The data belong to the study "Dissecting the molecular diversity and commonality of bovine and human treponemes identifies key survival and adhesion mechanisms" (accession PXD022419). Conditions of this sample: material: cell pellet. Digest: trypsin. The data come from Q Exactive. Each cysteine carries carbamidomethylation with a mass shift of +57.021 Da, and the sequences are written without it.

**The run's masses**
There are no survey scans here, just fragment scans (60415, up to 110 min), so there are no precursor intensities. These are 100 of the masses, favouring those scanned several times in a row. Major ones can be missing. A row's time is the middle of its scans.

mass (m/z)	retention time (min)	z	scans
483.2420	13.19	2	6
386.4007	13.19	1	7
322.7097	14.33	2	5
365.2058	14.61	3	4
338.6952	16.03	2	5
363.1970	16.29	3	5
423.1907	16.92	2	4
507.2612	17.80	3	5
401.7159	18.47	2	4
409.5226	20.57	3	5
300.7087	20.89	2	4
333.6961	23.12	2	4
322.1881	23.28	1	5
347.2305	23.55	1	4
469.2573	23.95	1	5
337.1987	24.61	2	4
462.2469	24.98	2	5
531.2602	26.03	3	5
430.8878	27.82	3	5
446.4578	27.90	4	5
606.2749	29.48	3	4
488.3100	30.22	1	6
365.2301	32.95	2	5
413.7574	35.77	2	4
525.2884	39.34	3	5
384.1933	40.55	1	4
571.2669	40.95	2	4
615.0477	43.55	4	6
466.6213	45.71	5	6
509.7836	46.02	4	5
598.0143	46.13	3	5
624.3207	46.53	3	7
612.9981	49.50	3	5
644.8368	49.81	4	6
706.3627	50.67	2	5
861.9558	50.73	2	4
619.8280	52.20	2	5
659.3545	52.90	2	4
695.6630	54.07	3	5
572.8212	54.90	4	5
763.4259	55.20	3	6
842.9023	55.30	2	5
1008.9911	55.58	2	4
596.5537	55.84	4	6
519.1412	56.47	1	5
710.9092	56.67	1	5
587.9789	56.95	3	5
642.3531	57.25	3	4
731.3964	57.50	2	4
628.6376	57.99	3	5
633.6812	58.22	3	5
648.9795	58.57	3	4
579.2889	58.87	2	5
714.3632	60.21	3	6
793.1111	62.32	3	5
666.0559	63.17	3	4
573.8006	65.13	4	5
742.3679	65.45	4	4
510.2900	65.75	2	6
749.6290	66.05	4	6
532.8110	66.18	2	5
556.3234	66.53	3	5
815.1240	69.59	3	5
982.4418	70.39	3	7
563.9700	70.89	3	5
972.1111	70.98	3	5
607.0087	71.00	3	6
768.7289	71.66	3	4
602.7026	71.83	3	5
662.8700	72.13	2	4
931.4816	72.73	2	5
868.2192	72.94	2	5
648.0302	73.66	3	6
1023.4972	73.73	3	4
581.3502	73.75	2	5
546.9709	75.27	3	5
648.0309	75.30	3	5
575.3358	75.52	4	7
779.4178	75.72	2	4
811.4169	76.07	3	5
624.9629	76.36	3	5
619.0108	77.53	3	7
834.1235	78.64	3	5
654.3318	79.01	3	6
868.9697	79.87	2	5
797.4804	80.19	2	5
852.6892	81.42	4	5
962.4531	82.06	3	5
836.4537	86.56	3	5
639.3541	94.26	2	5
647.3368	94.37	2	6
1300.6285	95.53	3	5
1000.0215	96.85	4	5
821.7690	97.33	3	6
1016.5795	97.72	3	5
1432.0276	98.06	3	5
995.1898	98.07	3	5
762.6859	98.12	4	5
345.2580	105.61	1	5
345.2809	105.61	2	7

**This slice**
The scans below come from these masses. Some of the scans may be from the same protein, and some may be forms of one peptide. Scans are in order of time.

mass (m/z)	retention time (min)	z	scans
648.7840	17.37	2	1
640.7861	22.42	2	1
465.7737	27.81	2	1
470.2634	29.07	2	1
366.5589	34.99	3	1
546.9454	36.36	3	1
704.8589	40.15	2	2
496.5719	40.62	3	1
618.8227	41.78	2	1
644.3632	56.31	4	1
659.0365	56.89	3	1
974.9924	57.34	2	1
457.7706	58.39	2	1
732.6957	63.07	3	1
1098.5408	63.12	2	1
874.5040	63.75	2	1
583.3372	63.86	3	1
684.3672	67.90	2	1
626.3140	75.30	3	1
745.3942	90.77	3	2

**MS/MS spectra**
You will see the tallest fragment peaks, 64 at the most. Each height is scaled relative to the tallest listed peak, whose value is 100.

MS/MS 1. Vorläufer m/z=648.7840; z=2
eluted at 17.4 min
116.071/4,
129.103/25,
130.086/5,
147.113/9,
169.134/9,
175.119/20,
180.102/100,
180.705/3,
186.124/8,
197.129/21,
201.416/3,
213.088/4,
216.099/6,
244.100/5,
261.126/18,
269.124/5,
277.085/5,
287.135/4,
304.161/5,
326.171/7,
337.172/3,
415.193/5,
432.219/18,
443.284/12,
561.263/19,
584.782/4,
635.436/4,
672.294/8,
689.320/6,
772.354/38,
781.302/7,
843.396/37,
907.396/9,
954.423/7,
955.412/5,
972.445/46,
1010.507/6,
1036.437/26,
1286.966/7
ID: LM[Oxidation]EAM[Oxidation]QEQER, 99%
From: HAMP domain protein (TPHV1_160058, A0A0B7GUN7, Treponema phagedenis)
Fragment matches:
116.071/4 "unknown",
129.103/25 "unknown",
130.086/5 "unknown",
147.113/9 "unknown",
169.134/9 "unknown",
175.119/20 "y1",
180.102/100 "unknown",
180.705/3 "unknown",
186.124/8 "unknown",
197.129/21 "b2-CH4SO",
201.416/3 "unknown",
213.088/4 "unknown",
216.099/6 "unknown",
244.100/5 "unknown",
261.126/18 "b2",
269.124/5 "unknown",
277.085/5 "unknown",
287.135/4 "y2-NH3",
304.161/5 "y2",
326.171/7 "b3-CH4SO",
337.172/3 "unknown",
415.193/5 "y3-NH3",
432.219/18 "y3",
443.284/12 "unknown",
561.263/19 "y4",
584.782/4 "unknown",
635.436/4 "unknown",
672.294/8 "y5-NH3",
689.320/6 "y5",
772.354/38 "y6-CH4SO",
781.302/7 "unknown",
843.396/37 "y7-CH4SO",
907.396/9 "y7",
954.423/7 "unknown",
955.412/5 "unknown",
972.445/46 "unknown",
1010.507/6 "unknown",
1036.437/26 "y8",
1286.966/7 "unknown"

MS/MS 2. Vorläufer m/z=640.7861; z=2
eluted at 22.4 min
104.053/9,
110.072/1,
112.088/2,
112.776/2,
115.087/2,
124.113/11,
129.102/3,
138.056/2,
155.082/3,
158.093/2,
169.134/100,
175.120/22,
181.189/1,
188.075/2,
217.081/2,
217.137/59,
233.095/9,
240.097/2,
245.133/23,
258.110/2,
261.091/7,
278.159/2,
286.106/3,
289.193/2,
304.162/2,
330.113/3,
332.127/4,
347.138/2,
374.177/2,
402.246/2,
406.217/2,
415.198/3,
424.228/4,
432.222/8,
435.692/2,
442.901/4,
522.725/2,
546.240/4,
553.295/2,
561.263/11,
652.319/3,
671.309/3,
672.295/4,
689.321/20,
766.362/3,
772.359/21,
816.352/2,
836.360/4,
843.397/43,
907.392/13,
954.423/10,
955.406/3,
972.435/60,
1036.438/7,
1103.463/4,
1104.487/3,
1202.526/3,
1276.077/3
Compared with scan 1, this peptide measures about 16.00 Da lighter. Recurring here: that scan's y1, y2, y3, y4, y5, y7 and y8. Shifted by that mass: scan 1's b2 to 245.133.
ID: LMEAM[Oxidation]QEQER, 99%
From: HAMP domain protein (TPHV1_160058, A0A0B7GUN7, Treponema phagedenis)
Fragment matches:
104.053/9 "imm M",
110.072/1 "unknown",
112.088/2 "imm R-NH3",
112.776/2 "unknown",
115.087/2 "unknown",
124.113/11 "unknown",
129.102/3 "unknown",
138.056/2 "unknown",
155.082/3 "unknown",
158.093/2 "y1-NH3",
169.134/100 "unknown",
175.120/22 "y1",
181.189/1 "unknown",
188.075/2 "unknown",
217.081/2 "unknown",
217.137/59 "a2",
233.095/9 "unknown",
240.097/2 "unknown",
245.133/23 "b2",
258.110/2 "unknown",
261.091/7 "unknown",
278.159/2 "unknown",
286.106/3 "unknown",
289.193/2 "unknown",
304.162/2 "y2",
330.113/3 "unknown",
332.127/4 "internal MEA",
347.138/2 "internal AM[Oxidation]Q",
374.177/2 "b3",
402.246/2 "unknown",
406.217/2 "unknown",
415.198/3 "y3-NH3",
424.228/4 "unknown",
432.222/8 "y3",
435.692/2 "unknown",
442.901/4 "unknown",
522.725/2 "unknown",
546.240/4 "unknown",
553.295/2 "unknown",
561.263/11 "y4",
652.319/3 "unknown",
671.309/3 "y5-H2O",
672.295/4 "y5-NH3",
689.321/20 "y5",
766.362/3 "unknown",
772.359/21 "y6-CH4SO",
816.352/2 "unknown",
836.360/4 "y6",
843.397/43 "y7-CH4SO",
907.392/13 "y7",
954.423/10 "unknown",
955.406/3 "unknown",
972.435/60 "y8-CH4SO",
1036.438/7 "y8",
1103.463/4 "unknown",
1104.487/3 "unknown",
1202.526/3 "unknown",
1276.077/3 "unknown"

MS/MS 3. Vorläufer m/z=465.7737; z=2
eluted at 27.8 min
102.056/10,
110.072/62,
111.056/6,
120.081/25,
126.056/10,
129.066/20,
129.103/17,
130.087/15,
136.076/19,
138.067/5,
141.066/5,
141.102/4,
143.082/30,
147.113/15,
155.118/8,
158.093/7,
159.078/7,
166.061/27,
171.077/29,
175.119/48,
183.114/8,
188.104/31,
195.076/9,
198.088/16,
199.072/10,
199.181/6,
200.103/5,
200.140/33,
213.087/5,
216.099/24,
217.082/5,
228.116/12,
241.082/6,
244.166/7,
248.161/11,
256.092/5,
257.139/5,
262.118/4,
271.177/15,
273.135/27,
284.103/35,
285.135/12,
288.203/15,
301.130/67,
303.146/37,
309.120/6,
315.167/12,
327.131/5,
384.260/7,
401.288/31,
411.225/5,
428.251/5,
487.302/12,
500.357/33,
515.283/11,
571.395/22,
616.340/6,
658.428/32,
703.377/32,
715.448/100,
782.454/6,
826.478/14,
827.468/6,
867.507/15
ID: NTGSAVIIR, 99%
From: Soluble ligand binding domain-containing protein (TPHV1_60118, A0A0B7H1M5, Treponema phagedenis)
Fragment matches:
102.056/10 "unknown",
110.072/62 "unknown",
111.056/6 "unknown",
120.081/25 "unknown",
126.056/10 "unknown",
129.066/20 "unknown",
129.103/17 "unknown",
130.087/15 "unknown",
136.076/19 "unknown",
138.067/5 "unknown",
141.066/5 "unknown",
141.102/4 "unknown",
143.082/30 "unknown",
147.113/15 "unknown",
155.118/8 "unknown",
158.093/7 "y1-NH3",
159.078/7 "unknown",
166.061/27 "unknown",
171.077/29 "unknown",
175.119/48 "y1",
183.114/8 "unknown",
188.104/31 "a2",
195.076/9 "unknown",
198.088/16 "b2-H2O",
199.072/10 "b2-NH3",
199.181/6 "unknown",
200.103/5 "unknown",
200.140/33 "unknown",
213.087/5 "unknown",
216.099/24 "b2",
217.082/5 "unknown",
228.116/12 "unknown",
241.082/6 "unknown",
244.166/7 "unknown",
248.161/11 "unknown",
256.092/5 "b3-NH3",
257.139/5 "unknown",
262.118/4 "unknown",
271.177/15 "y2-NH3",
273.135/27 "unknown",
284.103/35 "unknown",
285.135/12 "unknown",
288.203/15 "y2",
301.130/67 "unknown",
303.146/37 "unknown",
309.120/6 "unknown",
315.167/12 "internal GSAV",
327.131/5 "unknown",
384.260/7 "y3-NH3",
401.288/31 "y3",
411.225/5 "unknown",
428.251/5 "unknown",
487.302/12 "unknown",
500.357/33 "y4",
515.283/11 "unknown",
571.395/22 "y5",
616.340/6 "unknown",
658.428/32 "y6",
703.377/32 "unknown",
715.448/100 "y7",
782.454/6 "unknown",
826.478/14 "unknown",
827.468/6 "unknown",
867.507/15 "unknown"

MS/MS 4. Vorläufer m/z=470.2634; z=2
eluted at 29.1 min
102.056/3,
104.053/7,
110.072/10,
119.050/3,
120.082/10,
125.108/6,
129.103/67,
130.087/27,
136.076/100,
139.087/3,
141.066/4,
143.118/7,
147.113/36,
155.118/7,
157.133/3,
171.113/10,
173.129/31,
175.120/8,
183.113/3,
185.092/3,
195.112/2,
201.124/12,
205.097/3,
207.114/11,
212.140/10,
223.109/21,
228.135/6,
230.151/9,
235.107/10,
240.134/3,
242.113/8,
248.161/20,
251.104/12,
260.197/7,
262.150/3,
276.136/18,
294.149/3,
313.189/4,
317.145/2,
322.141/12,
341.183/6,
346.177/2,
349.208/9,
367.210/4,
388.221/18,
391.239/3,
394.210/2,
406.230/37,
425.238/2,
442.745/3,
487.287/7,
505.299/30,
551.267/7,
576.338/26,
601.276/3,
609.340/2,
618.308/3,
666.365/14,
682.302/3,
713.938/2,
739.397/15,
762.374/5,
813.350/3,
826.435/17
ID: LSYAVGTTK, 99%
From: Soluble ligand binding domain-containing protein (TPHV1_60118, A0A0B7H1M5, Treponema phagedenis)
Fragment matches:
102.056/3 "unknown",
104.053/7 "unknown",
110.072/10 "unknown",
119.050/3 "unknown",
120.082/10 "unknown",
125.108/6 "unknown",
129.103/67 "y1-H2O",
130.087/27 "y1-NH3",
136.076/100 "imm Y",
139.087/3 "unknown",
141.066/4 "unknown",
143.118/7 "internal AV-CO",
147.113/36 "y1",
155.118/7 "unknown",
157.133/3 "unknown",
171.113/10 "internal AV",
173.129/31 "a2",
175.120/8 "unknown",
183.113/3 "b2-H2O",
185.092/3 "unknown",
195.112/2 "unknown",
201.124/12 "b2",
205.097/3 "unknown",
207.114/11 "internal YA-CO",
212.140/10 "unknown",
223.109/21 "internal SY-CO",
228.135/6 "internal AVG",
230.151/9 "y2-H2O",
235.107/10 "internal YA",
240.134/3 "unknown",
242.113/8 "unknown",
248.161/20 "y2",
251.104/12 "internal SY",
260.197/7 "unknown",
262.150/3 "unknown",
276.136/18 "unknown",
294.149/3 "unknown",
313.189/4 "unknown",
317.145/2 "unknown",
322.141/12 "internal SYA",
341.183/6 "unknown",
346.177/2 "b3-H2O",
349.208/9 "y3",
367.210/4 "unknown",
388.221/18 "y4-H2O",
391.239/3 "unknown",
394.210/2 "unknown",
406.230/37 "y4",
425.238/2 "unknown",
442.745/3 "unknown",
487.287/7 "y5-H2O",
505.299/30 "y5",
551.267/7 "unknown",
576.338/26 "y6",
601.276/3 "unknown",
609.340/2 "unknown",
618.308/3 "unknown",
666.365/14 "unknown",
682.302/3 "unknown",
713.938/2 "unknown",
739.397/15 "y7",
762.374/5 "unknown",
813.350/3 "unknown",
826.435/17 "y8"
Looks chimeric with: M[Oxidation]KGFAMIK/2 at m/z 471.25, with y2 (260.197), b2 (276.136), y3 (391.239), b5 (551.267), y5 (609.340), y6 (666.365), b6 (682.302)

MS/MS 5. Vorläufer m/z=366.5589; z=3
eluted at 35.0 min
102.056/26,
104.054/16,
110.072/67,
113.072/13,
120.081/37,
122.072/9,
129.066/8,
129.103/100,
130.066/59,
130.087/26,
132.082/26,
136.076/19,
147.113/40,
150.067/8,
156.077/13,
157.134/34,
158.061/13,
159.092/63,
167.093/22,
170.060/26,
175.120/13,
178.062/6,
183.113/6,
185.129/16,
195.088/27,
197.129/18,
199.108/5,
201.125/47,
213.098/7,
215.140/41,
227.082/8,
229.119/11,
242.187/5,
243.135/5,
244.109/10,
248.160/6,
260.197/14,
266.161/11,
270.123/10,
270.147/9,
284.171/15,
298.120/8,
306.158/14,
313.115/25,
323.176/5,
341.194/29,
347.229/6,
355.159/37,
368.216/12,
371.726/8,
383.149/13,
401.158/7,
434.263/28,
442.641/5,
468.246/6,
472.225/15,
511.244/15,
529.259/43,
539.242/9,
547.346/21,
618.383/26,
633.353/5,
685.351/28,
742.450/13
ID: no peptide assigned

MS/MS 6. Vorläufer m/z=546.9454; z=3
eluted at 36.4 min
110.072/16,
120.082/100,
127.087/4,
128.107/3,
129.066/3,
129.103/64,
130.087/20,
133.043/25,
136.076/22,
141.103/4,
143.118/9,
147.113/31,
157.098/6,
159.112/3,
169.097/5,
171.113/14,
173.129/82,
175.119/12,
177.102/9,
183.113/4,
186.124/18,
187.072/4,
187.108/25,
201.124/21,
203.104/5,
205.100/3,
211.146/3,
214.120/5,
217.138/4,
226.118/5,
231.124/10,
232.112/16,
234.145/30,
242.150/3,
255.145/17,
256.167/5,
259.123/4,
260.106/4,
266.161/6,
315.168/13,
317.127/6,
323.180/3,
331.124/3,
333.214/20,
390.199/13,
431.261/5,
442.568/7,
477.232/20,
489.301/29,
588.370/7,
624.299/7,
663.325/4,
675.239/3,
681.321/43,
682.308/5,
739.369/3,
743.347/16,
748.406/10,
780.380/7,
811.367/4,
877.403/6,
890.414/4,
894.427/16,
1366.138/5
ID: unknown
Several fragments fit a peptide of similar m/z: SLNVGFSGGEK/2 at m/z 547.78, with y1 (147.113), b2 (201.124), b3 (315.168), y4 (390.199), y5 (477.232), y6 (624.299), y7 (681.321), y9 (894.427)

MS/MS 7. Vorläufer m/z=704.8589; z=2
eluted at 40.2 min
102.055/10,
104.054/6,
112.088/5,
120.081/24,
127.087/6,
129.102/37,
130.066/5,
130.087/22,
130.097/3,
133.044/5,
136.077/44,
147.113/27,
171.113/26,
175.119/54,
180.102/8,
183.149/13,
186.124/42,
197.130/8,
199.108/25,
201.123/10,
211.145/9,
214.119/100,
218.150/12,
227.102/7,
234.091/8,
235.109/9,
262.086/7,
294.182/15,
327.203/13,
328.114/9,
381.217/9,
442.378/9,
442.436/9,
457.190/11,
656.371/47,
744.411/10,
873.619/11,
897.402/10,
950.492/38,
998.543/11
ID: TPIM[Oxidation]PETEIYAK, 90%
From: Soluble ligand binding domain-containing protein (TPHV1_60118, A0A0B7H1M5, Treponema phagedenis)
Fragment matches:
102.055/10 "imm E",
104.054/6 "imm M",
112.088/5 "unknown",
120.081/24 "unknown",
127.087/6 "unknown",
129.102/37 "y1-H2O",
130.066/5 "unknown",
130.087/22 "y1-NH3",
130.097/3 "unknown",
133.044/5 "unknown",
136.077/44 "imm Y",
147.113/27 "y1",
171.113/26 "a2",
175.119/54 "unknown",
180.102/8 "unknown",
183.149/13 "unknown",
186.124/42 "unknown",
197.130/8 "unknown",
199.108/25 "b2",
201.123/10 "y2-NH3",
211.145/9 "unknown",
214.119/100 "unknown",
218.150/12 "y2",
227.102/7 "unknown",
234.091/8 "unknown",
235.109/9 "unknown",
262.086/7 "unknown",
294.182/15 "b3-H2O",
327.203/13 "unknown",
328.114/9 "unknown",
381.217/9 "y3",
442.378/9 "unknown",
442.436/9 "unknown",
457.190/11 "unknown",
656.371/47 "unknown",
744.411/10 "unknown",
873.619/11 "unknown",
897.402/10 "b8-H2O",
950.492/38 "y8",
998.543/11 "unknown"

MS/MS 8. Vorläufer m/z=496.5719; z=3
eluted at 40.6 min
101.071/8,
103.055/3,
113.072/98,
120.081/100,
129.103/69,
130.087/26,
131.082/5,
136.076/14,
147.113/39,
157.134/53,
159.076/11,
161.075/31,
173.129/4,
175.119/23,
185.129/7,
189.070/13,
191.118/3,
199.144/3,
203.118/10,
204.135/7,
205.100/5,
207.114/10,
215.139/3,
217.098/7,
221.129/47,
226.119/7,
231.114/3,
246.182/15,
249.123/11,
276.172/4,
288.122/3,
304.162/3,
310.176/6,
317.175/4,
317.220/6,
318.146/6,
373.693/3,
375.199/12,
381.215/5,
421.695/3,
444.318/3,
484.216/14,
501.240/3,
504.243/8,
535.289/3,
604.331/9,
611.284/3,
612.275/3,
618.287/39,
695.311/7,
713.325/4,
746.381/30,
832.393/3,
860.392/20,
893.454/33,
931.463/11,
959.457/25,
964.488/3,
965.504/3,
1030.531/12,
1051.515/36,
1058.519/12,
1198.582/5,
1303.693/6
ID: GMTFSAFKNEAER, 99%
From: Soluble ligand binding domain-containing protein (TPHV1_60118, A0A0B7H1M5, Treponema phagedenis)
Fragment matches:
101.071/8 "unknown",
103.055/3 "unknown",
113.072/98 "unknown",
120.081/100 "imm F",
129.103/69 "unknown",
130.087/26 "unknown",
131.082/5 "unknown",
136.076/14 "unknown",
147.113/39 "unknown",
157.134/53 "unknown",
159.076/11 "unknown",
161.075/31 "a2",
173.129/4 "unknown",
175.119/23 "y1",
185.129/7 "unknown",
189.070/13 "b2",
191.118/3 "unknown",
199.144/3 "unknown",
203.118/10 "unknown",
204.135/7 "unknown",
205.100/5 "unknown",
207.114/10 "unknown",
215.139/3 "unknown",
217.098/7 "unknown",
221.129/47 "unknown",
226.119/7 "unknown",
231.114/3 "unknown",
246.182/15 "unknown",
249.123/11 "unknown",
276.172/4 "unknown",
288.122/3 "unknown",
304.162/3 "y2",
310.176/6 "unknown",
317.175/4 "unknown",
317.220/6 "unknown",
318.146/6 "unknown",
373.693/3 "y6^2+",
375.199/12 "y3",
381.215/5 "unknown",
421.695/3 "unknown",
444.318/3 "unknown",
484.216/14 "b9-NH3^2+",
501.240/3 "unknown",
504.243/8 "y4",
535.289/3 "unknown",
604.331/9 "unknown",
611.284/3 "unknown",
612.275/3 "unknown",
618.287/39 "y5",
695.311/7 "unknown",
713.325/4 "unknown",
746.381/30 "y6",
832.393/3 "unknown",
860.392/20 "unknown",
893.454/33 "y7",
931.463/11 "unknown",
959.457/25 "unknown",
964.488/3 "y8",
965.504/3 "unknown",
1030.531/12 "unknown",
1051.515/36 "y9",
1058.519/12 "unknown",
1198.582/5 "y10",
1303.693/6 "unknown"

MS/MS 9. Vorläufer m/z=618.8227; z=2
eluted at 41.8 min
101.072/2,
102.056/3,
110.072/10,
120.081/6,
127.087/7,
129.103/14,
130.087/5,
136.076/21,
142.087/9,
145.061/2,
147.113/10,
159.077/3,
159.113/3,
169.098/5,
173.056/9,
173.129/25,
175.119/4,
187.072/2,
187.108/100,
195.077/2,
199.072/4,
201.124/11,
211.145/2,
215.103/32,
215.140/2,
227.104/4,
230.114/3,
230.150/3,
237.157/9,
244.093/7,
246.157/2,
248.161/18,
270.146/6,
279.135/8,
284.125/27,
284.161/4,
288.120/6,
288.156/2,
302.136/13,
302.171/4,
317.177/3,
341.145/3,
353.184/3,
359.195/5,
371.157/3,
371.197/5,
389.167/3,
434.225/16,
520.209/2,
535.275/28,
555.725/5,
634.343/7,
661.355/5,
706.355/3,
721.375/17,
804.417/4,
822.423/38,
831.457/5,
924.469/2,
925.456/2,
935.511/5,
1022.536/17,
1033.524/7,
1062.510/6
ID: DVSITSVTGETK, 99%
From: Soluble ligand binding domain-containing protein (TPHV1_60118, A0A0B7H1M5, Treponema phagedenis)
Fragment matches:
101.072/2 "unknown",
102.056/3 "imm E",
110.072/10 "unknown",
120.081/6 "unknown",
127.087/7 "unknown",
129.103/14 "y1-H2O",
130.087/5 "y1-NH3",
136.076/21 "unknown",
142.087/9 "unknown",
145.061/2 "unknown",
147.113/10 "y1",
159.077/3 "internal TG",
159.113/3 "unknown",
169.098/5 "unknown",
173.056/9 "unknown",
173.129/25 "internal SI-CO",
175.119/4 "unknown",
187.072/2 "internal GE",
187.108/100 "a2",
195.077/2 "unknown",
199.072/4 "unknown",
201.124/11 "internal SI",
211.145/2 "unknown",
215.103/32 "b2",
215.140/2 "internal IT",
227.104/4 "unknown",
230.114/3 "unknown",
230.150/3 "y2-H2O",
237.157/9 "unknown",
244.093/7 "unknown",
246.157/2 "unknown",
248.161/18 "y2",
270.146/6 "internal TSV-H2O",
279.135/8 "unknown",
284.125/27 "b3-H2O",
284.161/4 "internal SIT-H2O",
288.120/6 "internal TGE",
288.156/2 "internal TSV",
302.136/13 "b3",
302.171/4 "internal SIT",
317.177/3 "unknown",
341.145/3 "unknown",
353.184/3 "unknown",
359.195/5 "y3-H2O",
371.157/3 "unknown",
371.197/5 "unknown",
389.167/3 "internal TGET",
434.225/16 "y4",
520.209/2 "unknown",
535.275/28 "y5",
555.725/5 "unknown",
634.343/7 "y6",
661.355/5 "unknown",
706.355/3 "unknown",
721.375/17 "y7",
804.417/4 "y8-H2O",
822.423/38 "y8",
831.457/5 "unknown",
924.469/2 "unknown",
925.456/2 "unknown",
935.511/5 "y9",
1022.536/17 "y10",
1033.524/7 "unknown",
1062.510/6 "unknown"

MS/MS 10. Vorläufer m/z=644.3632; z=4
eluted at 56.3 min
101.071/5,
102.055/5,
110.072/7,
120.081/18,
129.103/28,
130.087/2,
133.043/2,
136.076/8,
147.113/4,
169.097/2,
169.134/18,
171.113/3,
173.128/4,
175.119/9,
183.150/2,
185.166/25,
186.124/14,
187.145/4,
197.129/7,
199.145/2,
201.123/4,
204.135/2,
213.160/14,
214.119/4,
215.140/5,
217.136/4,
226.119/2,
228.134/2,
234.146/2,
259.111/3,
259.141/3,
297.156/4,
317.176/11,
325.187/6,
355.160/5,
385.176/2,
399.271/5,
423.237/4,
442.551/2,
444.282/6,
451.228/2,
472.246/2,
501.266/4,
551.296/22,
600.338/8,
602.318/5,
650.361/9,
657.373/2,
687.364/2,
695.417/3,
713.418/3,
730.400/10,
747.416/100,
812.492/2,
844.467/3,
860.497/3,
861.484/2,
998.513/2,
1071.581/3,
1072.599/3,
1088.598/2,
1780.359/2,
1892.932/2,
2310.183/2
ID: IVSGDKIVSGDKISDSIIPVQFTR, 99%
From: Soluble ligand binding domain-containing protein (TPHV1_60118, A0A0B7H1M5, Treponema phagedenis)
Fragment matches:
101.071/5 "imm Q",
102.055/5 "unknown",
110.072/7 "unknown",
120.081/18 "imm F",
129.103/28 "unknown",
130.087/2 "unknown",
133.043/2 "unknown",
136.076/8 "unknown",
147.113/4 "unknown",
169.097/2 "unknown",
169.134/18 "internal PV-CO",
171.113/3 "unknown",
173.128/4 "internal IS-CO",
175.119/9 "y1",
183.150/2 "unknown",
185.166/25 "a2",
186.124/14 "unknown",
187.145/4 "unknown",
197.129/7 "internal PV",
199.145/2 "unknown",
201.123/4 "internal IS",
204.135/2 "unknown",
213.160/14 "b2",
214.119/4 "unknown",
215.140/5 "unknown",
217.136/4 "unknown",
226.119/2 "unknown",
228.134/2 "internal VQ",
234.146/2 "unknown",
259.111/3 "unknown",
259.141/3 "y2-NH3",
297.156/4 "unknown",
317.176/11 "y5-NH3^2+",
325.187/6 "internal PVQ",
355.160/5 "unknown",
385.176/2 "unknown",
399.271/5 "unknown",
423.237/4 "y3",
442.551/2 "unknown",
444.282/6 "unknown",
451.228/2 "unknown",
472.246/2 "b5",
501.266/4 "unknown",
551.296/22 "y4",
600.338/8 "b6",
602.318/5 "unknown",
650.361/9 "y5",
657.373/2 "unknown",
687.364/2 "unknown",
695.417/3 "b7-H2O",
713.418/3 "b7",
730.400/10 "y6-NH3",
747.416/100 "y6",
812.492/2 "b8",
844.467/3 "unknown",
860.497/3 "y7",
861.484/2 "unknown",
998.513/2 "unknown",
1071.581/3 "b11",
1072.599/3 "unknown",
1088.598/2 "unknown",
1780.359/2 "unknown",
1892.932/2 "unknown",
2310.183/2 "unknown"

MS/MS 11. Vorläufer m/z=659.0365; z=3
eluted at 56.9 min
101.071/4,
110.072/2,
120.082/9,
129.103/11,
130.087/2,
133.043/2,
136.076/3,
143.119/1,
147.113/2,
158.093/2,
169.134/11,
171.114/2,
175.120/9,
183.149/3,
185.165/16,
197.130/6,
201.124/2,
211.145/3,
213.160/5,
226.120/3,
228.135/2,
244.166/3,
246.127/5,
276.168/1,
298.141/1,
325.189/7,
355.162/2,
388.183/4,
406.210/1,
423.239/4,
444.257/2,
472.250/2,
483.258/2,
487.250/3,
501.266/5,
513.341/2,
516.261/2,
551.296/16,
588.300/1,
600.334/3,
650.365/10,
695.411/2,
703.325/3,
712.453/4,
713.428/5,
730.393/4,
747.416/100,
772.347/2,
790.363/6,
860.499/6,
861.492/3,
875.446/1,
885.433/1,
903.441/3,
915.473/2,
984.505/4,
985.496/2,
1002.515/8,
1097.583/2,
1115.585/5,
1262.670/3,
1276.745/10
Against scan 10, this peptide measures about 599.34 Da lighter. The peaks in common include scan 10's b6, b7, y1, y3, y4, y5, y6 and y7.
ID: IVSGDKISDSIIPVQFTR, 99%
From: Soluble ligand binding domain-containing protein (TPHV1_60118, A0A0B7H1M5, Treponema phagedenis)
Fragment matches:
101.071/4 "imm Q",
110.072/2 "unknown",
120.082/9 "imm F",
129.103/11 "unknown",
130.087/2 "unknown",
133.043/2 "unknown",
136.076/3 "unknown",
143.119/1 "unknown",
147.113/2 "unknown",
158.093/2 "y1-NH3",
169.134/11 "internal PV-CO",
171.114/2 "unknown",
175.120/9 "y1",
183.149/3 "internal IP-CO",
185.165/16 "a2",
197.130/6 "internal PV",
201.124/2 "internal IS",
211.145/3 "internal IP",
213.160/5 "b2",
226.120/3 "unknown",
228.135/2 "internal VQ",
244.166/3 "unknown",
246.127/5 "unknown",
276.168/1 "y2",
298.141/1 "unknown",
325.189/7 "internal PVQ",
355.162/2 "unknown",
388.183/4 "internal SGDK",
406.210/1 "y3-NH3",
423.239/4 "y3",
444.257/2 "unknown",
472.250/2 "unknown",
483.258/2 "unknown",
487.250/3 "unknown",
501.266/5 "unknown",
513.341/2 "unknown",
516.261/2 "unknown",
551.296/16 "y4",
588.300/1 "unknown",
600.334/3 "b6",
650.365/10 "y5",
695.411/2 "b7-H2O",
703.325/3 "unknown",
712.453/4 "unknown",
713.428/5 "b7",
730.393/4 "y6-NH3",
747.416/100 "y6",
772.347/2 "unknown",
790.363/6 "unknown",
860.499/6 "y7",
861.492/3 "unknown",
875.446/1 "unknown",
885.433/1 "unknown",
903.441/3 "unknown",
915.473/2 "b9",
984.505/4 "b10-H2O",
985.496/2 "b10-NH3",
1002.515/8 "b10",
1097.583/2 "b11-H2O",
1115.585/5 "b11",
1262.670/3 "y11",
1276.745/10 "unknown"

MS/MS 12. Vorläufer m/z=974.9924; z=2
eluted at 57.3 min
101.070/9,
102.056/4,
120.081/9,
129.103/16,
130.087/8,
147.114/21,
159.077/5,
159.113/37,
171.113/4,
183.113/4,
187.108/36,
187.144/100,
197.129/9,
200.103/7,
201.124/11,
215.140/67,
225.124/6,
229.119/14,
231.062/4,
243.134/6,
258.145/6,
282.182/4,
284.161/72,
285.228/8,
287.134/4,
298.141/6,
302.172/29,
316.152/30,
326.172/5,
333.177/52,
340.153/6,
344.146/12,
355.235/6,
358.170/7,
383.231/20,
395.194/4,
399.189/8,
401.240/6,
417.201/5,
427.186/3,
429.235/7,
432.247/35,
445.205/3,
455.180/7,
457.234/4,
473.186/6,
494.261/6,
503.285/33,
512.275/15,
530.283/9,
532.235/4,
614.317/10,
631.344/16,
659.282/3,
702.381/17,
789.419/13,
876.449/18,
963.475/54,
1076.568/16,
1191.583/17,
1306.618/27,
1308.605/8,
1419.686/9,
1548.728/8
ID: TLSVEIDDLSSSAQAVGEK, 99%
From: HAMP domain protein (TPHV1_160058, A0A0B7GUN7, Treponema phagedenis)
Fragment matches:
101.070/9 "imm Q",
102.056/4 "imm E",
120.081/9 "unknown",
129.103/16 "y1-H2O",
130.087/8 "y1-NH3",
147.114/21 "y1",
159.077/5 "internal SA",
159.113/37 "internal SV-CO",
171.113/4 "internal AV",
183.113/4 "internal LS-H2O",
187.108/36 "internal SV",
187.144/100 "a2",
197.129/9 "b2-H2O",
200.103/7 "internal AQ",
201.124/11 "internal LS",
215.140/67 "b2",
225.124/6 "internal EI-H2O",
229.119/14 "internal VE",
231.062/4 "internal DD",
243.134/6 "internal EI",
258.145/6 "y2-H2O",
282.182/4 "unknown",
284.161/72 "b3-H2O",
285.228/8 "unknown",
287.134/4 "internal SAQ",
298.141/6 "unknown",
302.172/29 "b3",
316.152/30 "y3-NH3",
326.172/5 "unknown",
333.177/52 "y3",
340.153/6 "unknown",
344.146/12 "internal IDD",
355.235/6 "unknown",
358.170/7 "unknown",
383.231/20 "b4-H2O",
395.194/4 "unknown",
399.189/8 "unknown",
401.240/6 "b4",
417.201/5 "unknown",
427.186/3 "unknown",
429.235/7 "internal LSVE",
432.247/35 "y4",
445.205/3 "unknown",
455.180/7 "unknown",
457.234/4 "internal VEID",
473.186/6 "internal EIDD",
494.261/6 "unknown",
503.285/33 "y5",
512.275/15 "b5-H2O",
530.283/9 "b5",
532.235/4 "unknown",
614.317/10 "y6-NH3",
631.344/16 "y6",
659.282/3 "unknown",
702.381/17 "y7",
789.419/13 "y8",
876.449/18 "y9",
963.475/54 "y10",
1076.568/16 "y11",
1191.583/17 "y12",
1306.618/27 "y13",
1308.605/8 "unknown",
1419.686/9 "y14",
1548.728/8 "y15"

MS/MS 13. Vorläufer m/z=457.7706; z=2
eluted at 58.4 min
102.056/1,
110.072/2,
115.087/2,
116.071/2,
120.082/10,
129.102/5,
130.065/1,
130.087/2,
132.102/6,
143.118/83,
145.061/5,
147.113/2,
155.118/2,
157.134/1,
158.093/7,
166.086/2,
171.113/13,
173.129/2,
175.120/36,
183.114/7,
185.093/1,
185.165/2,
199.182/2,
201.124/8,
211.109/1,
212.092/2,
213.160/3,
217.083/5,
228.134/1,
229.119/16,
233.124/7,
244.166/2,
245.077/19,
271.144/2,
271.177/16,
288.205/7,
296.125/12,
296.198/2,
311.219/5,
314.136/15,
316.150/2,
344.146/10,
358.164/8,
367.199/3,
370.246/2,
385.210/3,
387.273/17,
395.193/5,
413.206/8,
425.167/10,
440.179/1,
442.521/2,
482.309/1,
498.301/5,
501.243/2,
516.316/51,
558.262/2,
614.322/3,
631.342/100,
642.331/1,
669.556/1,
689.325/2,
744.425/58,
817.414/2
ID: GLIDEVLR, 99%
From: ABC-F family ATP-binding cassette domain-containing protein (FUT82_12600, A0AAE6IV07, Treponema phagedenis)
Fragment matches:
102.056/1 "imm E",
110.072/2 "unknown",
115.087/2 "unknown",
116.071/2 "unknown",
120.082/10 "unknown",
129.102/5 "unknown",
130.065/1 "unknown",
130.087/2 "unknown",
132.102/6 "unknown",
143.118/83 "a2",
145.061/5 "unknown",
147.113/2 "unknown",
155.118/2 "unknown",
157.134/1 "unknown",
158.093/7 "y1-NH3",
166.086/2 "unknown",
171.113/13 "b2",
173.129/2 "unknown",
175.120/36 "y1",
183.114/7 "unknown",
185.093/1 "unknown",
185.165/2 "internal VL-CO",
199.182/2 "unknown",
201.124/8 "internal ID-CO",
211.109/1 "unknown",
212.092/2 "unknown",
213.160/3 "internal VL",
217.083/5 "internal DE-CO",
228.134/1 "unknown",
229.119/16 "internal ID",
233.124/7 "unknown",
244.166/2 "unknown",
245.077/19 "internal DE",
271.144/2 "unknown",
271.177/16 "y2-NH3",
288.205/7 "y2",
296.125/12 "unknown",
296.198/2 "unknown",
311.219/5 "unknown",
314.136/15 "unknown",
316.150/2 "unknown",
344.146/10 "internal DEV",
358.164/8 "internal IDE",
367.199/3 "unknown",
370.246/2 "y3-NH3",
385.210/3 "unknown",
387.273/17 "y3",
395.193/5 "unknown",
413.206/8 "unknown",
425.167/10 "unknown",
440.179/1 "unknown",
442.521/2 "unknown",
482.309/1 "unknown",
498.301/5 "y4-H2O",
501.243/2 "unknown",
516.316/51 "y4",
558.262/2 "unknown",
614.322/3 "y5-NH3",
631.342/100 "y5",
642.331/1 "unknown",
669.556/1 "unknown",
689.325/2 "unknown",
744.425/58 "y6",
817.414/2 "unknown"

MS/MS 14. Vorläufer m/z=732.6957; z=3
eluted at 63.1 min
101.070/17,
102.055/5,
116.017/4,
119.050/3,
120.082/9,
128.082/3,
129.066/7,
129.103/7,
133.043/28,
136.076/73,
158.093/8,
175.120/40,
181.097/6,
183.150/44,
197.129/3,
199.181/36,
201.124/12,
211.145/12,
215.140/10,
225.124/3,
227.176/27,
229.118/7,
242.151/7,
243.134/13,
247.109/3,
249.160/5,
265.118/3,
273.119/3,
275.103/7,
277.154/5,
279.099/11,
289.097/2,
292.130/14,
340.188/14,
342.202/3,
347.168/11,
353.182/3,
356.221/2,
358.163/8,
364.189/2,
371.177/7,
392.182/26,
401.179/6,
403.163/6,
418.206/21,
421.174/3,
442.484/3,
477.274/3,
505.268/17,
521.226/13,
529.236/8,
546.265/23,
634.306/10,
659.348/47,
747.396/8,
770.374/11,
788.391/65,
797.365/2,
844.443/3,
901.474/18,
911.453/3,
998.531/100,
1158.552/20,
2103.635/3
ID: ILYDIEYQCPIELQAGDR, 99%
From: Soluble ligand binding domain-containing protein (TPHV1_60118, A0A0B7H1M5, Treponema phagedenis)
Fragment matches:
101.070/17 "imm Q",
102.055/5 "imm E",
116.017/4 "unknown",
119.050/3 "unknown",
120.082/9 "unknown",
128.082/3 "unknown",
129.066/7 "internal AG",
129.103/7 "unknown",
133.043/28 "imm C(cam)",
136.076/73 "imm Y",
158.093/8 "y1-NH3",
175.120/40 "y1",
181.097/6 "unknown",
183.150/44 "internal PI-CO",
197.129/3 "unknown",
199.181/36 "a2",
201.124/12 "internal DI-CO",
211.145/12 "internal PI",
215.140/10 "internal IE-CO",
225.124/3 "internal IE-H2O",
227.176/27 "b2",
229.118/7 "internal DI",
242.151/7 "internal LQ",
243.134/13 "internal IE",
247.109/3 "unknown",
249.160/5 "internal LY-CO",
265.118/3 "unknown",
273.119/3 "y2-NH3",
275.103/7 "unknown",
277.154/5 "internal LY",
279.099/11 "internal YD",
289.097/2 "internal QC",
292.130/14 "internal YQ",
340.188/14 "internal PIE",
342.202/3 "unknown",
347.168/11 "y3",
353.182/3 "unknown",
356.221/2 "internal IEL",
358.163/8 "internal DIE",
364.189/2 "unknown",
371.177/7 "internal CPI",
392.182/26 "internal LYD",
401.179/6 "y4-NH3",
403.163/6 "internal EYQ-H2O",
418.206/21 "y4",
421.174/3 "internal EYQ",
442.484/3 "unknown",
477.274/3 "a4",
505.268/17 "b4",
521.226/13 "internal YDIE",
529.236/8 "y5-NH3",
546.265/23 "y5",
634.306/10 "unknown",
659.348/47 "y6",
747.396/8 "b6",
770.374/11 "y7-H2O",
788.391/65 "y7",
797.365/2 "unknown",
844.443/3 "unknown",
901.474/18 "y8",
911.453/3 "unknown",
998.531/100 "y9",
1158.552/20 "y10",
2103.635/3 "unknown"

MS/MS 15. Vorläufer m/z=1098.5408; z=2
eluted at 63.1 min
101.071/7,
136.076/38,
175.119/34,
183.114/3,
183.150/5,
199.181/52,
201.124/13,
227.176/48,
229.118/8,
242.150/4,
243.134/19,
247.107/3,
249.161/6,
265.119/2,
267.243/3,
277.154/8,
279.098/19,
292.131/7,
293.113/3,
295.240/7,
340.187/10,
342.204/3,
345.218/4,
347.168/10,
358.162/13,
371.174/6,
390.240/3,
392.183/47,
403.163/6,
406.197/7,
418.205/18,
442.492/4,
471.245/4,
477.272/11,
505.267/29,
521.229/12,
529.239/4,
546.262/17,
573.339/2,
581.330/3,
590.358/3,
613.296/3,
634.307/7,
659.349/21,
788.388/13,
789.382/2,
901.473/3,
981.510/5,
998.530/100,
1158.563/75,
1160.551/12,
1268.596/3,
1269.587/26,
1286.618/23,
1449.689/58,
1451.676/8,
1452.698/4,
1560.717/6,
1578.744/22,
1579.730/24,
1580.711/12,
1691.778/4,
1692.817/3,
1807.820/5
Same neutral mass as scan 14, in a different charge state and at about the same time. Recurring here: scan 14's y3, y4, y5, y6, y7, y8, y9 and y10.
ID: ILYDIEYQCPIELQAGDR, 99%
From: Soluble ligand binding domain-containing protein (TPHV1_60118, A0A0B7H1M5, Treponema phagedenis)
Fragment matches:
101.071/7 "imm Q",
136.076/38 "imm Y",
175.119/34 "y1",
183.114/3 "unknown",
183.150/5 "unknown",
199.181/52 "a2",
201.124/13 "internal DI-CO",
227.176/48 "b2",
229.118/8 "internal DI",
242.150/4 "internal LQ",
243.134/19 "internal IE",
247.107/3 "unknown",
249.161/6 "internal LY-CO",
265.119/2 "internal EY-CO",
267.243/3 "unknown",
277.154/8 "internal LY",
279.098/19 "internal YD",
292.131/7 "internal YQ",
293.113/3 "internal EY",
295.240/7 "unknown",
340.187/10 "internal PIE",
342.204/3 "unknown",
345.218/4 "unknown",
347.168/10 "y3",
358.162/13 "internal DIE",
371.174/6 "internal CPI",
390.240/3 "b3",
392.183/47 "internal LYD",
403.163/6 "unknown",
406.197/7 "internal IEY",
418.205/18 "y4",
442.492/4 "unknown",
471.245/4 "unknown",
477.272/11 "a4",
505.267/29 "b4",
521.229/12 "internal YDIE",
529.239/4 "y5-NH3",
546.262/17 "y5",
573.339/2 "unknown",
581.330/3 "internal PIELQ",
590.358/3 "unknown",
613.296/3 "unknown",
634.307/7 "unknown",
659.349/21 "y6",
788.388/13 "y7",
789.382/2 "unknown",
901.473/3 "y8",
981.510/5 "y9-NH3",
998.530/100 "y9",
1158.563/75 "y10",
1160.551/12 "unknown",
1268.596/3 "y11-H2O",
1269.587/26 "y11-NH3",
1286.618/23 "y11",
1449.689/58 "y12",
1451.676/8 "unknown",
1452.698/4 "unknown",
1560.717/6 "y13-H2O",
1578.744/22 "unknown",
1579.730/24 "unknown",
1580.711/12 "unknown",
1691.778/4 "unknown",
1692.817/3 "unknown",
1807.820/5 "unknown"

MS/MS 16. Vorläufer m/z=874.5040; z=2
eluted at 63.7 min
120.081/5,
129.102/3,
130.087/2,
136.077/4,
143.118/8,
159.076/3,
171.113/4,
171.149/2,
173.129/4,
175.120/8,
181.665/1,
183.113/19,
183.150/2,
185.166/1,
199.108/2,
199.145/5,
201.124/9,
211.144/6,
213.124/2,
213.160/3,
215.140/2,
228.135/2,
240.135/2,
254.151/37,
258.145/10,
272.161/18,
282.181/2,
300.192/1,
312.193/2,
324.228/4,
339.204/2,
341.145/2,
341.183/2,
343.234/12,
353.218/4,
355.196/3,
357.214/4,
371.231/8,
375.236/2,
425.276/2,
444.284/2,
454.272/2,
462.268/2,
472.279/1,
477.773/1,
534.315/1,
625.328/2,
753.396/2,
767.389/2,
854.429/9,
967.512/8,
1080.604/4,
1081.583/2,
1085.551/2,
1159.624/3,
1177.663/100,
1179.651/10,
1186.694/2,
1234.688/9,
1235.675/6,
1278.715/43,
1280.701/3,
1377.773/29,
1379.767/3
ID: LSAVVTPLLTQYSSIR, 99%
From: Soluble ligand binding domain-containing protein (TPHV1_60118, A0A0B7H1M5, Treponema phagedenis)
Fragment matches:
120.081/5 "unknown",
129.102/3 "unknown",
130.087/2 "unknown",
136.077/4 "imm Y",
143.118/8 "internal AV-CO",
159.076/3 "internal SA",
171.113/4 "internal AV",
171.149/2 "internal VV-CO",
173.129/4 "a2",
175.120/8 "y1",
181.665/1 "unknown",
183.113/19 "b2-H2O",
183.150/2 "internal PL-CO",
185.166/1 "unknown",
199.108/2 "internal TP",
199.145/5 "internal VV",
201.124/9 "b2",
211.144/6 "internal PL",
213.124/2 "unknown",
213.160/3 "unknown",
215.140/2 "internal LT",
228.135/2 "unknown",
240.135/2 "internal SAV-H2O",
254.151/37 "b3-H2O",
258.145/10 "internal SAV",
272.161/18 "b3",
282.181/2 "internal VVT-H2O",
300.192/1 "internal VVT",
312.193/2 "internal TPL",
324.228/4 "internal PLL",
339.204/2 "unknown",
341.145/2 "unknown",
341.183/2 "unknown",
343.234/12 "a4",
353.218/4 "b4-H2O",
355.196/3 "unknown",
357.214/4 "internal SAVV",
371.231/8 "b4",
375.236/2 "y3",
425.276/2 "internal TPLL",
444.284/2 "unknown",
454.272/2 "unknown",
462.268/2 "y4",
472.279/1 "unknown",
477.773/1 "unknown",
534.315/1 "unknown",
625.328/2 "y5",
753.396/2 "y6",
767.389/2 "unknown",
854.429/9 "y7",
967.512/8 "y8",
1080.604/4 "y9",
1081.583/2 "unknown",
1085.551/2 "unknown",
1159.624/3 "unknown",
1177.663/100 "y10",
1179.651/10 "unknown",
1186.694/2 "unknown",
1234.688/9 "unknown",
1235.675/6 "unknown",
1278.715/43 "y11",
1280.701/3 "unknown",
1377.773/29 "y12",
1379.767/3 "unknown"

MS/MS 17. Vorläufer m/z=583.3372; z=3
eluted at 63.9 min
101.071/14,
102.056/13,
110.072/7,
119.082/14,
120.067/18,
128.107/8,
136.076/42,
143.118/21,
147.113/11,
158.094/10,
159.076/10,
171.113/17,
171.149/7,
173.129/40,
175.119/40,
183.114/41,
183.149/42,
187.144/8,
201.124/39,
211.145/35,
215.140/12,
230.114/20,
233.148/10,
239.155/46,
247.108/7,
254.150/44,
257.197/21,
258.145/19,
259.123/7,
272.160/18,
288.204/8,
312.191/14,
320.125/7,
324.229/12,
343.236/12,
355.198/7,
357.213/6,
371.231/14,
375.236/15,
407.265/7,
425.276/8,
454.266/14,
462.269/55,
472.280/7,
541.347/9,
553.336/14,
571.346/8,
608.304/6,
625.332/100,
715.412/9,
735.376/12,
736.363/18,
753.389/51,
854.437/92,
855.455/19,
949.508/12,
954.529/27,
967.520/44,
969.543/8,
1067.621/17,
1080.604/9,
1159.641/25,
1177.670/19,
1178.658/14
The same neutral mass as scan 16, in a different charge state and at about the same time. Shared peaks include that scan's y3, y4, y5, y6, y7, y8, y9 and y10.
ID: LSAVVTPLLTQYSSIR, 98%
From: Soluble ligand binding domain-containing protein (TPHV1_60118, A0A0B7H1M5, Treponema phagedenis)
Fragment matches:
101.071/14 "imm Q",
102.056/13 "unknown",
110.072/7 "unknown",
119.082/14 "unknown",
120.067/18 "unknown",
128.107/8 "unknown",
136.076/42 "imm Y",
143.118/21 "internal AV-CO",
147.113/11 "unknown",
158.094/10 "y1-NH3",
159.076/10 "internal SA",
171.113/17 "internal AV",
171.149/7 "unknown",
173.129/40 "a2",
175.119/40 "y1",
183.114/41 "b2-H2O",
183.149/42 "internal PL-CO",
187.144/8 "internal LT-CO",
201.124/39 "b2",
211.145/35 "internal PL",
215.140/12 "internal LT",
230.114/20 "internal TQ",
233.148/10 "unknown",
239.155/46 "unknown",
247.108/7 "unknown",
254.150/44 "b3-H2O",
257.197/21 "unknown",
258.145/19 "internal SAV",
259.123/7 "unknown",
272.160/18 "b3",
288.204/8 "y2",
312.191/14 "internal TPL",
320.125/7 "unknown",
324.229/12 "internal PLL",
343.236/12 "a4",
355.198/7 "unknown",
357.213/6 "internal SAVV",
371.231/14 "b4",
375.236/15 "y3",
407.265/7 "unknown",
425.276/8 "internal TPLL",
454.266/14 "unknown",
462.269/55 "y4",
472.280/7 "unknown",
541.347/9 "unknown",
553.336/14 "b6-H2O",
571.346/8 "b6",
608.304/6 "y5-NH3",
625.332/100 "y5",
715.412/9 "unknown",
735.376/12 "y6-H2O",
736.363/18 "y6-NH3",
753.389/51 "y6",
854.437/92 "y7",
855.455/19 "unknown",
949.508/12 "y8-H2O",
954.529/27 "unknown",
967.520/44 "y8",
969.543/8 "unknown",
1067.621/17 "unknown",
1080.604/9 "y9",
1159.641/25 "y10-H2O",
1177.670/19 "y10",
1178.658/14 "unknown"

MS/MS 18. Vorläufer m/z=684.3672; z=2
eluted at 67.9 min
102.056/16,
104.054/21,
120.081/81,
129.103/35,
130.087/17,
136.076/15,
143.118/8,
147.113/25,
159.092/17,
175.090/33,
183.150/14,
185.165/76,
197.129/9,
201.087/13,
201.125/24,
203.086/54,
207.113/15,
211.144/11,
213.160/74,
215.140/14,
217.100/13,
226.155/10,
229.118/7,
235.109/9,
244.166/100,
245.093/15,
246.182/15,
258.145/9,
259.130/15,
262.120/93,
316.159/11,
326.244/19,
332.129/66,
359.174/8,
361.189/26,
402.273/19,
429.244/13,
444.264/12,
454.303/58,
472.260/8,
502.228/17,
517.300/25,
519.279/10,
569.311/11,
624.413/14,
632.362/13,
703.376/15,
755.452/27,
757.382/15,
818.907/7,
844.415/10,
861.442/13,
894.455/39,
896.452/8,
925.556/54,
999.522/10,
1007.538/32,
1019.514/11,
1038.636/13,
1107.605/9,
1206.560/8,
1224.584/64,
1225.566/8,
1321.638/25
ID: FNVIFDLSGEVK, 99%
From: HAMP domain protein (TPHV1_160058, A0A0B7GUN7, Treponema phagedenis)
Fragment matches:
102.056/16 "imm E",
104.054/21 "unknown",
120.081/81 "imm F",
129.103/35 "y1-H2O",
130.087/17 "y1-NH3",
136.076/15 "unknown",
143.118/8 "unknown",
147.113/25 "y1",
159.092/17 "unknown",
175.090/33 "unknown",
183.150/14 "unknown",
185.165/76 "unknown",
197.129/9 "unknown",
201.087/13 "unknown",
201.125/24 "unknown",
203.086/54 "unknown",
207.113/15 "unknown",
211.144/11 "unknown",
213.160/74 "unknown",
215.140/14 "unknown",
217.100/13 "unknown",
226.155/10 "unknown",
229.118/7 "unknown",
235.109/9 "unknown",
244.166/100 "unknown",
245.093/15 "b2-NH3",
246.182/15 "y2",
258.145/9 "internal LSG",
259.130/15 "unknown",
262.120/93 "b2",
316.159/11 "unknown",
326.244/19 "unknown",
332.129/66 "unknown",
359.174/8 "unknown",
361.189/26 "b3",
402.273/19 "unknown",
429.244/13 "unknown",
444.264/12 "unknown",
454.303/58 "unknown",
472.260/8 "unknown",
502.228/17 "unknown",
517.300/25 "unknown",
519.279/10 "y5",
569.311/11 "unknown",
624.413/14 "unknown",
632.362/13 "y6",
703.376/15 "unknown",
755.452/27 "unknown",
757.382/15 "unknown",
818.907/7 "unknown",
844.415/10 "unknown",
861.442/13 "unknown",
894.455/39 "y8",
896.452/8 "unknown",
925.556/54 "unknown",
999.522/10 "unknown",
1007.538/32 "y9",
1019.514/11 "unknown",
1038.636/13 "unknown",
1107.605/9 "unknown",
1206.560/8 "unknown",
1224.584/64 "unknown",
1225.566/8 "unknown",
1321.638/25 "unknown"

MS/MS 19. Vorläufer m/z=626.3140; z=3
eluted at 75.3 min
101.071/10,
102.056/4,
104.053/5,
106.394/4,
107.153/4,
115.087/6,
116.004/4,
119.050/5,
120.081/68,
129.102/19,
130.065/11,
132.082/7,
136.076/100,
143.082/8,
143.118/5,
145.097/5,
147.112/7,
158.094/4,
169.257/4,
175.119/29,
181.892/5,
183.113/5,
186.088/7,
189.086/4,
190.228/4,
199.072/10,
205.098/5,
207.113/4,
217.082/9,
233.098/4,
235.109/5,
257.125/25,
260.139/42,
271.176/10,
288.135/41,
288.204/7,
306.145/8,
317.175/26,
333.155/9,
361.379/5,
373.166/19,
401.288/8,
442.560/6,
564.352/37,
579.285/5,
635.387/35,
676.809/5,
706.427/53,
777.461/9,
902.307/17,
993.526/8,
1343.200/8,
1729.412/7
ID: TWFGQYTDTAAAYLLR, 99%
From: Soluble ligand binding domain-containing protein (TPHV1_60118, A0A0B7H1M5, Treponema phagedenis)
Fragment matches:
101.071/10 "imm Q",
102.056/4 "unknown",
104.053/5 "unknown",
106.394/4 "unknown",
107.153/4 "unknown",
115.087/6 "internal AA-CO",
116.004/4 "unknown",
119.050/5 "unknown",
120.081/68 "imm F",
129.102/19 "unknown",
130.065/11 "unknown",
132.082/7 "unknown",
136.076/100 "imm Y",
143.082/8 "internal AA",
143.118/5 "unknown",
145.097/5 "unknown",
147.112/7 "unknown",
158.094/4 "y1-NH3",
169.257/4 "unknown",
175.119/29 "y1",
181.892/5 "unknown",
183.113/5 "unknown",
186.088/7 "internal GQ",
189.086/4 "internal TD-CO",
190.228/4 "unknown",
199.072/10 "internal TD-H2O",
205.098/5 "internal FG",
207.113/4 "internal AY-CO",
217.082/9 "internal TD",
233.098/4 "unknown",
235.109/5 "internal AY",
257.125/25 "unknown",
260.139/42 "a2",
271.176/10 "y2-NH3",
288.135/41 "b2",
288.204/7 "y2",
306.145/8 "internal AAY",
317.175/26 "unknown",
333.155/9 "internal FGQ",
361.379/5 "unknown",
373.166/19 "unknown",
401.288/8 "y3",
442.560/6 "unknown",
564.352/37 "y4",
579.285/5 "unknown",
635.387/35 "y5",
676.809/5 "unknown",
706.427/53 "y6",
777.461/9 "y7",
902.307/17 "unknown",
993.526/8 "unknown",
1343.200/8 "unknown",
1729.412/7 "unknown"

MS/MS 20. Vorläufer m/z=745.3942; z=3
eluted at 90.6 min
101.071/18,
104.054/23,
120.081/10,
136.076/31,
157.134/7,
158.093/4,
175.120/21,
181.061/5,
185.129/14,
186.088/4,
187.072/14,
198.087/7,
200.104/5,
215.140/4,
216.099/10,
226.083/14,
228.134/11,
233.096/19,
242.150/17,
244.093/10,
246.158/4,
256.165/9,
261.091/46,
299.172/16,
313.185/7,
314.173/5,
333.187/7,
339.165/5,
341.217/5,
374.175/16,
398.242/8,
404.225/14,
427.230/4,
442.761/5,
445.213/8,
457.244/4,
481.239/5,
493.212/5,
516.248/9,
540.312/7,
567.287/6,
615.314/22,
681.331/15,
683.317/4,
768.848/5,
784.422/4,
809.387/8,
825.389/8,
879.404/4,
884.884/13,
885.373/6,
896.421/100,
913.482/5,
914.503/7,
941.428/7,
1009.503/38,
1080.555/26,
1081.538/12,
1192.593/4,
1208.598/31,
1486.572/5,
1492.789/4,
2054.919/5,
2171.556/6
ID: MELAAVINALQAISQNYASAR, 99%
From: Ribonuclease H (rnhA, A0A7H8VML9, Treponema phagedenis)
Fragment matches:
101.071/18 "imm Q",
104.054/23 "imm M",
120.081/10 "unknown",
136.076/31 "imm Y",
157.134/7 "internal LA-CO",
158.093/4 "y1-NH3",
175.120/21 "y1",
181.061/5 "unknown",
185.129/14 "internal LA",
186.088/4 "internal NA",
187.072/14 "unknown",
198.087/7 "internal SQ-H2O",
200.104/5 "internal QA",
215.140/4 "unknown",
216.099/10 "internal SQ",
226.083/14 "unknown",
228.134/11 "internal IN",
233.096/19 "a2",
242.150/17 "internal LQ",
244.093/10 "unknown",
246.158/4 "y2",
256.165/9 "internal LAA",
261.091/46 "b2",
299.172/16 "internal INA",
313.185/7 "internal ALQ",
314.173/5 "internal ELA",
333.187/7 "y3",
339.165/5 "unknown",
341.217/5 "unknown",
374.175/16 "b3",
398.242/8 "internal AVIN",
404.225/14 "y4",
427.230/4 "internal NALQ",
442.761/5 "unknown",
445.213/8 "b4",
457.244/4 "unknown",
481.239/5 "unknown",
493.212/5 "unknown",
516.248/9 "b5",
540.312/7 "unknown",
567.287/6 "y5",
615.314/22 "b6",
681.331/15 "y6",
683.317/4 "unknown",
768.848/5 "unknown",
784.422/4 "unknown",
809.387/8 "y7",
825.389/8 "unknown",
879.404/4 "y8-NH3",
884.884/13 "unknown",
885.373/6 "unknown",
896.421/100 "y8",
913.482/5 "b9",
914.503/7 "unknown",
941.428/7 "unknown",
1009.503/38 "y9",
1080.555/26 "y10",
1081.538/12 "unknown",
1192.593/4 "unknown",
1208.598/31 "y11",
1486.572/5 "unknown",
1492.789/4 "unknown",
2054.919/5 "unknown",
2171.556/6 "unknown"

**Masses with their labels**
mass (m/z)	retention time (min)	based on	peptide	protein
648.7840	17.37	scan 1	LM[Oxidation]EAM[Oxidation]QEQER	HAMP domain protein (A0A0B7GUN7)
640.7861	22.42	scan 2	LMEAM[Oxidation]QEQER	HAMP domain protein (A0A0B7GUN7)
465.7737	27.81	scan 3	NTGSAVIIR	Soluble ligand binding domain-containing protein (A0A0B7H1M5)
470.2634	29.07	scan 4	LSYAVGTTK	Soluble ligand binding domain-containing protein (A0A0B7H1M5)
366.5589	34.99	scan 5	not assigned	-
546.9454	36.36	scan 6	not assigned	-
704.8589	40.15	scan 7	TPIM[Oxidation]PETEIYAK	Soluble ligand binding domain-containing protein (A0A0B7H1M5)
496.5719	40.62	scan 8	GMTFSAFKNEAER	Soluble ligand binding domain-containing protein (A0A0B7H1M5)
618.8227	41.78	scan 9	DVSITSVTGETK	Soluble ligand binding domain-containing protein (A0A0B7H1M5)
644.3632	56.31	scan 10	IVSGDKIVSGDKISDSIIPVQFTR	Soluble ligand binding domain-containing protein (A0A0B7H1M5)
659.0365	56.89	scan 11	IVSGDKISDSIIPVQFTR	Soluble ligand binding domain-containing protein (A0A0B7H1M5)
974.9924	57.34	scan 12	TLSVEIDDLSSSAQAVGEK	HAMP domain protein (A0A0B7GUN7)
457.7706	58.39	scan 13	GLIDEVLR	ABC-F family ATP-binding cassette domain-containing protein (A0AAE6IV07)
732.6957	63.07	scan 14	ILYDIEYQCPIELQAGDR	Soluble ligand binding domain-containing protein (A0A0B7H1M5)
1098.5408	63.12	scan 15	ILYDIEYQCPIELQAGDR	Soluble ligand binding domain-containing protein (A0A0B7H1M5)
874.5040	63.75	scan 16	LSAVVTPLLTQYSSIR	Soluble ligand binding domain-containing protein (A0A0B7H1M5)
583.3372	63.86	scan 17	LSAVVTPLLTQYSSIR	Soluble ligand binding domain-containing protein (A0A0B7H1M5)
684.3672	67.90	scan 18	FNVIFDLSGEVK	HAMP domain protein (A0A0B7GUN7)
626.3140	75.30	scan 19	TWFGQYTDTAAAYLLR	Soluble ligand binding domain-containing protein (A0A0B7H1M5)
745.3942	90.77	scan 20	MELAAVINALQAISQNYASAR	rnhA

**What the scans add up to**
- Scans 1, 2, 12 and 18: 3 peptides of HAMP domain protein (TPHV1_160058, A0A0B7GUN7, Treponema phagedenis). These scans cover residues 329-359 and 365-374 of its 465 residues.
- Scans 3, 4, 7, 8, 9, 10, 11, 14, 15, 16, 17 and 19: 10 peptides of Soluble ligand binding domain-containing protein (TPHV1_60118, A0A0B7H1M5, Treponema phagedenis). These scans cover residues 48-56, 81-93, 136-163, 309-332, 345-360, 372-389, 434-442 and 453-464 of its 499 residues.